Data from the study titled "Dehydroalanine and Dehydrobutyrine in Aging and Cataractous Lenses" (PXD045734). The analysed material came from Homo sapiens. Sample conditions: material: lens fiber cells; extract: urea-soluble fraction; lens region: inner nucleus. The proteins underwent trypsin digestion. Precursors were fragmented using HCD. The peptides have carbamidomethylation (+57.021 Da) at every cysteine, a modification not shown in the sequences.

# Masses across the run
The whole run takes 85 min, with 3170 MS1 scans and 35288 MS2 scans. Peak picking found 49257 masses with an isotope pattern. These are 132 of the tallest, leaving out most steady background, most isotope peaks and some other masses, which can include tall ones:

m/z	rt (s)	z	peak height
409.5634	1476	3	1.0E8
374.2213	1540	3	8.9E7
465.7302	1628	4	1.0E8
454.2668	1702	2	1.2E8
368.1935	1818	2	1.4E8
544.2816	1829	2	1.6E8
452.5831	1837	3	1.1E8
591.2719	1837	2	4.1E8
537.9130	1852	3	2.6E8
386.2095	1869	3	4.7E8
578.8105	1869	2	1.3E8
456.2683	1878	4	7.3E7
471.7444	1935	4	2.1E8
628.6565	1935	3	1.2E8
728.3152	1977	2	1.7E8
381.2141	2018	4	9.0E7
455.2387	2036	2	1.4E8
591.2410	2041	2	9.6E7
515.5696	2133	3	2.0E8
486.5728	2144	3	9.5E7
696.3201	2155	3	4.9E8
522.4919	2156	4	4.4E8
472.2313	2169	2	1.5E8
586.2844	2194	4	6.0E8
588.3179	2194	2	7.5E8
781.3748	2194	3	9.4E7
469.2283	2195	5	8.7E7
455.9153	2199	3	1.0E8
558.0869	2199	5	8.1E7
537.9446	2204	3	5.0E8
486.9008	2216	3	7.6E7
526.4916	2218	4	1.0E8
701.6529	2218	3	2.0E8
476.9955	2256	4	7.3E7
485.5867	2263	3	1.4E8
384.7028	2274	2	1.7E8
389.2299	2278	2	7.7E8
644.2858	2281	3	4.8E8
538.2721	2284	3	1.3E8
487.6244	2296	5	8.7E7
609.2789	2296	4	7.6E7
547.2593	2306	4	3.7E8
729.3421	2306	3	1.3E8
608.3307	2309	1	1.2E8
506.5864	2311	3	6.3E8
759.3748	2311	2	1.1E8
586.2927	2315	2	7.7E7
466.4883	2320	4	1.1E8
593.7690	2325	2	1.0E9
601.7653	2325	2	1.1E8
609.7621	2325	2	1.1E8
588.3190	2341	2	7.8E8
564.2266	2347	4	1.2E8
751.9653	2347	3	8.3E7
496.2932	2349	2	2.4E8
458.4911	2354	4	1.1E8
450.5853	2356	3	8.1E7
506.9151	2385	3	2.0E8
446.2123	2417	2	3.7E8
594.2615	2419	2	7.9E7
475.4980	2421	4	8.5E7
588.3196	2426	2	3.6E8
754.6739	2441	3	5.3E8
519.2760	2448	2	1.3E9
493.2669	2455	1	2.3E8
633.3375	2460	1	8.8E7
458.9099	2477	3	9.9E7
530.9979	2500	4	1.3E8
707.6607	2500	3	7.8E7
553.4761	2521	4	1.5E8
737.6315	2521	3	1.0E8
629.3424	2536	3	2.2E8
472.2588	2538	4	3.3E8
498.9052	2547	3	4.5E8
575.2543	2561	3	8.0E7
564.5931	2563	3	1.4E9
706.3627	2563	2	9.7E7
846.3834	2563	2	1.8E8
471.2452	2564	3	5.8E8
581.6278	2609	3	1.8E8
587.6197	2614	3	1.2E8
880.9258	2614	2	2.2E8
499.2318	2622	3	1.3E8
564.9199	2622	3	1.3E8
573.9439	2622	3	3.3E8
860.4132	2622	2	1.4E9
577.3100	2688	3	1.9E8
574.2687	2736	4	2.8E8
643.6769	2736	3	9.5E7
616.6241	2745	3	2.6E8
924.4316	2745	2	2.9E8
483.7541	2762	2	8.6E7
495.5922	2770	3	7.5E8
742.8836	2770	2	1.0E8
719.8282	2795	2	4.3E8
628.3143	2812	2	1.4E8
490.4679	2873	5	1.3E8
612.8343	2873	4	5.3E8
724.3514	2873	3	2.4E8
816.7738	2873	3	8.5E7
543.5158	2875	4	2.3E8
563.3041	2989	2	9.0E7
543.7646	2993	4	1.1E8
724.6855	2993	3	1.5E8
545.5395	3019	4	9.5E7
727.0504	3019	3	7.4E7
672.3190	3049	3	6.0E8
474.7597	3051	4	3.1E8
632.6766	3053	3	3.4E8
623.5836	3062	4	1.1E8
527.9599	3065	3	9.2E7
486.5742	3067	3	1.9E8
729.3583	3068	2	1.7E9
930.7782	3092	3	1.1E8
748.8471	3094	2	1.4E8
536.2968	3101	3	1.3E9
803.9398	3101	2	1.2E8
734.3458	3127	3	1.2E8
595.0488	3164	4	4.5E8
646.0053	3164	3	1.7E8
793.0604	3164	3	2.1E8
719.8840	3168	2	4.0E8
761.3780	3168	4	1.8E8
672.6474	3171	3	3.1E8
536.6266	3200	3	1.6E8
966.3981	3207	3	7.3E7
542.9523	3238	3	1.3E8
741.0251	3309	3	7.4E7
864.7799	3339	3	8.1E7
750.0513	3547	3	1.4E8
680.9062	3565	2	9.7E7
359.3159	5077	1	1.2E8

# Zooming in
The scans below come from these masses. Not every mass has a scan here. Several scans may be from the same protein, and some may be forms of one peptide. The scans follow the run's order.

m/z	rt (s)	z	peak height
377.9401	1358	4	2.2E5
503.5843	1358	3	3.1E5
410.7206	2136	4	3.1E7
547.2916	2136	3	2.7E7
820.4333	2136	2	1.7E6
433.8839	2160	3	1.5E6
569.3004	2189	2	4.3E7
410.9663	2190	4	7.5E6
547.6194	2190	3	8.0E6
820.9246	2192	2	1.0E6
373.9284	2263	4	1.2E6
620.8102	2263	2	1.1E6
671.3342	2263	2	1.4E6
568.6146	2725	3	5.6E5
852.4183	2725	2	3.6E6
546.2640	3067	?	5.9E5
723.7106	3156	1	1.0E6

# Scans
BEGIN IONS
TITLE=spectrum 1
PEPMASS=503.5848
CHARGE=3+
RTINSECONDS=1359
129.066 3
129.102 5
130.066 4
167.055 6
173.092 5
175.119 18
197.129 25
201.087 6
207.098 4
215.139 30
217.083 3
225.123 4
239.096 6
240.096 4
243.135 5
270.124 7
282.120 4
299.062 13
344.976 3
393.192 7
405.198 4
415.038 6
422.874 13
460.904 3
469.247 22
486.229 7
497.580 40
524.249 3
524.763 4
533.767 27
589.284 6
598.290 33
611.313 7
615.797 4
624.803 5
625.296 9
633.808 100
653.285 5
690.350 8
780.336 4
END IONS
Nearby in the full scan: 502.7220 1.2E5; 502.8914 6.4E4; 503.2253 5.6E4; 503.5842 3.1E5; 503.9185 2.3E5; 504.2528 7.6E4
First choice: ELAEEKREGYER
Confidence: 99%
Matched peaks: {"y_1+": 175.119, "y_4+": 524.249, "y_5+": 653.285, "y_6++": 405.198, "y_7++": 469.247, "y_8++": 533.767, "y_9++": 598.290, "y_10++": 633.808, "y_10+++": 422.874, "y_11++": 690.350, "b_2+": 243.135, "y_8-H2O++": 524.763, "y_9-H2O++": 589.284, "y_10-H2O++": 624.803, "y_10-NH3++": 625.296, "b_2-H2O+": 225.123, "a_2+": 215.139, "prec-H2O+++": 497.580, "internal-AE-CO": 173.092, "internal-AE": 201.087}

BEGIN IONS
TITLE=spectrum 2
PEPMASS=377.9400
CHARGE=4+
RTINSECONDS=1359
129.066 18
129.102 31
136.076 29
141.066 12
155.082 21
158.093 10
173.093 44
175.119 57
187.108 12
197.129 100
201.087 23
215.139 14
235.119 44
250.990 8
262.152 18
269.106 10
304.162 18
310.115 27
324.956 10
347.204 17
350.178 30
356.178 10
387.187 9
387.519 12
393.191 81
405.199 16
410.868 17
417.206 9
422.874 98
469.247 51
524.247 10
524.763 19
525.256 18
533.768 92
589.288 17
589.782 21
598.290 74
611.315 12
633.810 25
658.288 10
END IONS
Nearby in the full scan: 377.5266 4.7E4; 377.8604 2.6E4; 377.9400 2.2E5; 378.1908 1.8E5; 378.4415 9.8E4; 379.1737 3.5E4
Same neutral mass as scan 1, in a different charge state and at about the same time. The peaks in common include scan 1's y_1+, y_4+, y_6++, y_7++, y_8++, y_9++, y_10++ and y_10+++.
First choice: ELAEEKREGYER
Confidence: 99%
Matched peaks: {"y_1+": 175.119, "y_2+": 304.162, "y_4+": 524.247, "y_6++": 405.199, "y_7++": 469.247, "y_8++": 533.768, "y_8+++": 356.178, "y_9++": 598.290, "y_10++": 633.810, "y_10+++": 422.874, "y_1-NH3+": 158.093, "y_8-H2O++": 524.763, "y_8-NH3++": 525.256, "y_9-H2O++": 589.288, "y_9-NH3++": 589.782, "a_2+": 215.139, "internal-AE-CO": 173.093, "internal-AE": 201.087, "internal-EEK": 387.187, "immonium Y": 136.076}

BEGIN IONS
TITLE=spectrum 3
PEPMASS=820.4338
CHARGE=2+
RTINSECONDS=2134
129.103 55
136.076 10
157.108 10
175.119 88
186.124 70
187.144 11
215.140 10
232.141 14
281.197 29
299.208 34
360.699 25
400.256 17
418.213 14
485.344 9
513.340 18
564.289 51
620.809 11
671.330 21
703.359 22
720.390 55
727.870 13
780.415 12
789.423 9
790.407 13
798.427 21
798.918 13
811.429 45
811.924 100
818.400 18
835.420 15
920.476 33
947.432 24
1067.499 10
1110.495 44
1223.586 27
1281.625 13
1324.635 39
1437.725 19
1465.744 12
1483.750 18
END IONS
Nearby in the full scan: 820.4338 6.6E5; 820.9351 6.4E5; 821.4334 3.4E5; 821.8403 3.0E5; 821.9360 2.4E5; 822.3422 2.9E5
First choice: GKITLYEDRGFQGR
Confidence: 99%
Matched peaks: {"y_1+": 175.119, "y_2+": 232.141, "y_5+": 564.289, "y_6+": 720.390, "y_7+": 835.420, "y_7++": 418.213, "y_10++": 620.809, "y_11++": 671.330, "y_12++": 727.870, "b_2+": 186.124, "b_3+": 299.208, "b_4+": 400.256, "b_5+": 513.340, "b_8+": 920.476, "b_13+": 1465.744, "y_1-H2O+": 157.108, "y_6-NH3+": 703.359, "y_7-NH3+": 818.400, "y_8-NH3+": 947.432, "y_9-NH3+": 1110.495, "y_10-NH3+": 1223.586, "y_11-NH3+": 1324.635, "y_12-NH3+": 1437.725, "b_3-H2O+": 281.197, "a_5+": 485.344, "prec-H2O++": 811.429, "prec-NH3++": 811.924, "internal-IT-CO": 187.144, "internal-IT": 215.140, "immonium Y": 136.076}

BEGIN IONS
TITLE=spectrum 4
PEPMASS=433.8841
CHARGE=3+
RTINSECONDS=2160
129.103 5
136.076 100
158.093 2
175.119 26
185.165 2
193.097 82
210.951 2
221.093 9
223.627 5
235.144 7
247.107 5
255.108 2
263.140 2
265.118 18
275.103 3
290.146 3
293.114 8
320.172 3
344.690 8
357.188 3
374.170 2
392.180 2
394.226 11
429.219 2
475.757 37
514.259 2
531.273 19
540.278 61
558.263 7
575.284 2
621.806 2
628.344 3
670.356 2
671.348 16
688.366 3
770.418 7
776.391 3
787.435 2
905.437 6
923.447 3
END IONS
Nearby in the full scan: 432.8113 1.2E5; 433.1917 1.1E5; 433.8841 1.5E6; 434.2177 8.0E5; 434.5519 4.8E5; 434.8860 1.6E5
First choice: GYQ(+0.98)YVLERDR
Confidence: 99%
Matched peaks: {"y_1+": 175.119, "y_2+": 290.146, "y_3++": 223.627, "y_4+": 575.284, "y_5+": 688.366, "y_5++": 344.690, "y_6+": 787.435, "y_6++": 394.226, "y_7++": 475.757, "y_8++": 540.278, "y_9++": 621.806, "b_2+": 221.093, "y_1-NH3+": 158.093, "y_3-NH3+": 429.219, "y_4-NH3+": 558.263, "y_5-H2O+": 670.356, "y_5-NH3+": 671.348, "y_6-NH3+": 770.418, "y_8-H2O++": 531.273, "a_2+": 193.097, "internal-YV-CO": 235.144, "internal-YV": 263.140, "internal-YQ(+0.98)-CO": 265.118, "internal-YQ(+0.98)": 293.114, "internal-Q(+0.98)YV": 392.180, "internal-LERD": 514.259, "immonium Y": 136.076}

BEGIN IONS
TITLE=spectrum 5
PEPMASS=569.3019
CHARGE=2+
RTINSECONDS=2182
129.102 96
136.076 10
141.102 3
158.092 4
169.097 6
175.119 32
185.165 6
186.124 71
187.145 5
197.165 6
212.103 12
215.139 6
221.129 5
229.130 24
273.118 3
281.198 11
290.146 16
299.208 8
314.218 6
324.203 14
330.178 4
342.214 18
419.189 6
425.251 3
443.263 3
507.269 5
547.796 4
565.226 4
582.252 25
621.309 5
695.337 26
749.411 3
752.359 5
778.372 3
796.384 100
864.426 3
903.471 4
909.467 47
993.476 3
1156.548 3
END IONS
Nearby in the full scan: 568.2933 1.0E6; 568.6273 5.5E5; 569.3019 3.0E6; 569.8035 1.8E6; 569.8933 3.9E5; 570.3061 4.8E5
First choice: (+43.01)-GKITLYEDR
Confidence: 55%
Runners-up: GK(+43.01)ITLYEDR (35%)
The peaks do not settle the modification site.
Matched peaks for the first candidate: {"y_1+": 175.119, "y_2+": 290.146, "y_3+": 419.189, "y_4+": 582.252, "y_5+": 695.337, "y_6+": 796.384, "y_7+": 909.467, "b_2+": 229.130, "b_3+": 342.214, "b_4+": 443.263, "y_1-NH3+": 158.092, "y_2-NH3+": 273.118, "y_4-NH3+": 565.226, "y_6-H2O+": 778.372, "b_2-NH3+": 212.103, "b_3-H2O+": 324.203, "b_4-H2O+": 425.251, "a_3+": 314.218, "internal-IT-CO": 187.145, "internal-IT": 215.139, "immonium Y": 136.076}

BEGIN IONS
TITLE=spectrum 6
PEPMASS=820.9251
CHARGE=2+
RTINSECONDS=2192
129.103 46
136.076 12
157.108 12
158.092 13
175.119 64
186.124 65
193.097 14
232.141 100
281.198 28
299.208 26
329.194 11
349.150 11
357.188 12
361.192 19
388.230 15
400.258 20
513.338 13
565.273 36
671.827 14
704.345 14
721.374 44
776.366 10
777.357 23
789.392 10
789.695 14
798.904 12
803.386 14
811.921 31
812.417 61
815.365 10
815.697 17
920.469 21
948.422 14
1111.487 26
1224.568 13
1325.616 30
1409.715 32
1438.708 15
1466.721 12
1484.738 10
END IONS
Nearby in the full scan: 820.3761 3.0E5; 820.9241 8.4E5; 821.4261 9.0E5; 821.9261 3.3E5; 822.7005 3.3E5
Compared with scan 3, this peptide measures about 0.98 Da heavier. The peaks in common include that scan's b_2+, b_3+, b_4+, b_5+, b_8+, y_1+ and y_2+. Shifted by that mass, divided by the ion's charge: that scan's b_13+ to 1466.721, y_5+ to 565.273, y_6+ to 721.374, y_11++ to 671.827.
First choice: GKITLYEDRGFQ(+0.98)GR
Confidence: 98%
Matched peaks: {"y_1+": 175.119, "y_2+": 232.141, "y_5+": 565.273, "y_6+": 721.374, "y_11++": 671.827, "b_2+": 186.124, "b_3+": 299.208, "b_4+": 400.258, "b_5+": 513.338, "b_8+": 920.469, "b_12+": 1409.715, "b_13+": 1466.721, "y_1-H2O+": 157.108, "y_1-NH3+": 158.092, "y_6-NH3+": 704.345, "y_8-NH3+": 948.422, "y_9-NH3+": 1111.487, "y_10-NH3+": 1224.568, "y_11-NH3+": 1325.616, "y_12-NH3+": 1438.708, "b_3-H2O+": 281.198, "prec-H2O++": 811.921, "prec-NH3++": 812.417, "immonium Y": 136.076}

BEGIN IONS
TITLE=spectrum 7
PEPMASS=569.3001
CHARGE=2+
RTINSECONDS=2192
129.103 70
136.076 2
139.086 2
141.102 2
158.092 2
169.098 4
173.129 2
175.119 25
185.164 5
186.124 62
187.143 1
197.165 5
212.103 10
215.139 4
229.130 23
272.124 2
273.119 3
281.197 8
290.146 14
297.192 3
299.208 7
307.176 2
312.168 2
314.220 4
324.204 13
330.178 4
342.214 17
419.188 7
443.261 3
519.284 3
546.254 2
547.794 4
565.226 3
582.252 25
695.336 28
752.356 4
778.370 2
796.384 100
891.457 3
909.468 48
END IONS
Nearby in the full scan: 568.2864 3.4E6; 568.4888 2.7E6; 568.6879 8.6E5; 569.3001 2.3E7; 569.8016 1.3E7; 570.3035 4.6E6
First choice: (+43.01)-GKITLYEDR
Confidence: 75%
Runners-up: GK(+43.01)ITLYEDR (10%)
The peaks do not settle the modification site.
Matched peaks for the first candidate: {"y_1+": 175.119, "y_2+": 290.146, "y_3+": 419.188, "y_4+": 582.252, "y_5+": 695.336, "y_6+": 796.384, "y_7+": 909.468, "y_8++": 519.284, "b_2+": 229.130, "b_3+": 342.214, "b_4+": 443.261, "y_1-NH3+": 158.092, "y_2-NH3+": 273.119, "y_4-NH3+": 565.226, "y_6-H2O+": 778.370, "y_7-H2O+": 891.457, "b_2-NH3+": 212.103, "b_3-H2O+": 324.204, "a_3+": 314.220, "internal-IT-CO": 187.143, "internal-IT": 215.139, "immonium Y": 136.076}

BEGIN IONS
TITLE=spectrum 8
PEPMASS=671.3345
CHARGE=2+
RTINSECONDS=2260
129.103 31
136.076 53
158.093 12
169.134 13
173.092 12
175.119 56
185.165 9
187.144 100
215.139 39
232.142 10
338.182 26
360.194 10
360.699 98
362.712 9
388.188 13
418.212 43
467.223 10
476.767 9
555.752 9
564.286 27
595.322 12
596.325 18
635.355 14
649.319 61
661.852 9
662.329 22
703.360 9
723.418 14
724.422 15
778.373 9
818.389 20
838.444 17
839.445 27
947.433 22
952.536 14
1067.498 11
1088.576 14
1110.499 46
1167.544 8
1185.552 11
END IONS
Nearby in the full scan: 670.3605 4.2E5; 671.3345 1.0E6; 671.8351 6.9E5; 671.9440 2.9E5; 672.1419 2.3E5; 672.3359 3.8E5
Compared with scan 3, the neutral mass is about 298.20 Da lighter. Recurring here: scan 3's y_1+, y_2+, y_5+ and y_7++. Moved by the same mass: that scan's b_5+ to 215.139 (b_2+ here), b_13+ to 1167.544 (b_10+ here).
First choice: TLYEDRGFQGR
Confidence: 99%
Matched peaks: {"y_1+": 175.119, "y_2+": 232.142, "y_5+": 564.286, "y_6++": 360.699, "y_7++": 418.212, "b_2+": 215.139, "b_6+": 778.373, "b_10+": 1167.544, "y_1-NH3+": 158.093, "y_6-NH3+": 703.360, "y_7-NH3+": 818.389, "y_8-NH3+": 947.433, "y_9-NH3++": 555.752, "a_2+": 187.144, "prec-H2O++": 662.329, "immonium Y": 136.076}

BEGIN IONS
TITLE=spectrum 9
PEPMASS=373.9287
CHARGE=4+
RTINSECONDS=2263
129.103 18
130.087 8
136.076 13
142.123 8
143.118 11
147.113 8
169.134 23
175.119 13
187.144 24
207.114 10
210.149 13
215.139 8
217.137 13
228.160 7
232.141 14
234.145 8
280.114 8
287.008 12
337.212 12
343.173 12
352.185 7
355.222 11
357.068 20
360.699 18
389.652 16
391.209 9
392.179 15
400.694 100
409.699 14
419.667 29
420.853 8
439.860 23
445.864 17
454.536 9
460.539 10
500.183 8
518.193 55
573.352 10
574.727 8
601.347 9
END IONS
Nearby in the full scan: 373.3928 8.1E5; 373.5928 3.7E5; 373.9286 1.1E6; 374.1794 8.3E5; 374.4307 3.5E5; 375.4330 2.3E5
First choice: ITLYEDRGFQGR and a calcium ion in place of two protons (+37.947 Da), position not fixed by the fragments
Confidence: 40%
Matched peaks: {"y_1+": 175.119, "y_2+": 232.141, "y_6++": 360.699, "y_11+++": 460.539, "b_2+": 215.139, "y_3-NH3+": 343.173, "y_6-NH3++": 352.185, "y_7-NH3++": 409.699, "y_9-NH3++": 574.727, "a_2+": 187.144, "immonium Y": 136.076}

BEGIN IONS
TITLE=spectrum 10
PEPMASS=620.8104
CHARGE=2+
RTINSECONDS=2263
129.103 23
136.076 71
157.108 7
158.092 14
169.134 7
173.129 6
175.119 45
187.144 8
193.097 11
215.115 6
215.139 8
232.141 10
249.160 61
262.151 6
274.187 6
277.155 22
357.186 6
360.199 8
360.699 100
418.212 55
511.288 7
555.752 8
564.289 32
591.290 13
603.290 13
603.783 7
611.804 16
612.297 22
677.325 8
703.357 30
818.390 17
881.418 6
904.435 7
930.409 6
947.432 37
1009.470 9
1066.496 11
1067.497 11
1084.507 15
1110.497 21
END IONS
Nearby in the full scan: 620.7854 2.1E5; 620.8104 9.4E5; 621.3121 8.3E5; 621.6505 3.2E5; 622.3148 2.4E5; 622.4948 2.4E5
Compared with scan 8, the neutral mass is about 101.05 Da lighter. The two peak together, so the shorter may have broken off the longer in the ion source. The peaks in common include that scan's y_1+, y_2+, y_5+, y_6++ and y_7++. Shifted by that mass: that scan's b_6+ to 677.325 (b_5+ here), b_10+ to 1066.496 (b_9+ here).
First choice: LYEDRGFQGR
Confidence: 99%
Matched peaks: {"y_1+": 175.119, "y_2+": 232.141, "y_3+": 360.199, "y_5+": 564.289, "y_6++": 360.699, "y_7++": 418.212, "b_2+": 277.155, "b_5+": 677.325, "b_7+": 881.418, "b_8+": 1009.470, "b_9+": 1066.496, "y_1-H2O+": 157.108, "y_1-NH3+": 158.092, "y_2-NH3+": 215.115, "y_7-NH3+": 818.390, "y_8-NH3+": 947.432, "y_9-NH3+": 1110.497, "y_9-NH3++": 555.752, "a_2+": 249.160, "prec-H2O++": 611.804, "prec-NH3++": 612.297, "immonium Y": 136.076, "b_9+ isotope": 1067.497}

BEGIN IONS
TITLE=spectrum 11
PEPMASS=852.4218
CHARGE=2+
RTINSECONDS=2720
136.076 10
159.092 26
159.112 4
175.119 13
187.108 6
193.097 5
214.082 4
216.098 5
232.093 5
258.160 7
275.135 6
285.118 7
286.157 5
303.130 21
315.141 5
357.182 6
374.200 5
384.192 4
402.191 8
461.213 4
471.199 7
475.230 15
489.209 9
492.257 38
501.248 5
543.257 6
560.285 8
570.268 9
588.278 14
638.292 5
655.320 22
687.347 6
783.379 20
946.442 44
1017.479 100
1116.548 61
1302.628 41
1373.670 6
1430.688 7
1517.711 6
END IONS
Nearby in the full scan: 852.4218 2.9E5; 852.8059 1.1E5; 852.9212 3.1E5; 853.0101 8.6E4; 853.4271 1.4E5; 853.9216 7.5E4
First choice: VSSGAWVAYQYPGYR
Confidence: 90%
Matched peaks: {"y_1+": 175.119, "y_4+": 492.257, "y_5+": 655.320, "y_6+": 783.379, "y_7+": 946.442, "y_8+": 1017.479, "y_9+": 1116.548, "y_10+": 1302.628, "y_11+": 1373.670, "y_12+": 1430.688, "y_13+": 1517.711, "b_2+": 187.108, "b_6+": 588.278, "b_7+": 687.347, "y_4-NH3+": 475.230, "y_5-NH3+": 638.292, "b_5-H2O+": 384.192, "b_6-H2O+": 570.268, "a_2+": 159.112, "a_6+": 560.285, "internal-SSG-H2O": 214.082, "internal-SGA": 216.098, "internal-SSG": 232.093, "internal-WV-CO": 258.160, "internal-WV": 286.157, "internal-SSGA": 303.130, "immonium Y": 136.076, "immonium W": 159.092}

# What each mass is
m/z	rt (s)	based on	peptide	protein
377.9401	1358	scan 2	ELAEEKREGYER	FTL
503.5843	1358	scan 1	ELAEEKREGYER	FTL
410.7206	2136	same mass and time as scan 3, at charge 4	GKITLYEDRGFQGR	CRYGD
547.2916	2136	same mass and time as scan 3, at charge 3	GKITLYEDRGFQGR	CRYGD
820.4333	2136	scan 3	GKITLYEDRGFQGR	CRYGD
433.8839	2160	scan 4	GYQ(+0.98)YVLERDR	CRYBA2
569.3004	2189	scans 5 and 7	(+43.01)-GKITLYEDR (site uncertain)	CRYGD
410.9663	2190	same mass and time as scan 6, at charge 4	GKITLYEDRGFQ(+0.98)GR	CRYGD
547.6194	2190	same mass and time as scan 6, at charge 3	GKITLYEDRGFQ(+0.98)GR	CRYGD
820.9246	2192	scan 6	GKITLYEDRGFQ(+0.98)GR	CRYGD
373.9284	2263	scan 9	ITLYEDRGFQGR plus a calcium ion in place of two protons (+37.947 Da), site not determined (only a guess)	CRYGD, if the peptide is right
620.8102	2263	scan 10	LYEDRGFQGR	CRYGD
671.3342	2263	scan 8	TLYEDRGFQGR	CRYGD
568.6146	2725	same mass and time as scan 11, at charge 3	VSSGAWVAYQYPGYR	CRYBA2
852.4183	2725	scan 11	VSSGAWVAYQYPGYR	CRYBA2
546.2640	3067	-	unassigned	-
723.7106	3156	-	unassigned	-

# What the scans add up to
- Scans 3, 5, 6, 7, 8 and 10: 4 peptides of Gamma-crystallin D (CRYGD, P07320). These scans cover residues 2-15 of its 174 residues. Scan 9 may belong here too.
- Scans 4 and 11: 2 peptides of Beta-crystallin A2 (CRYBA2, P53672). These scans cover residues 145-169 of its 197 residues.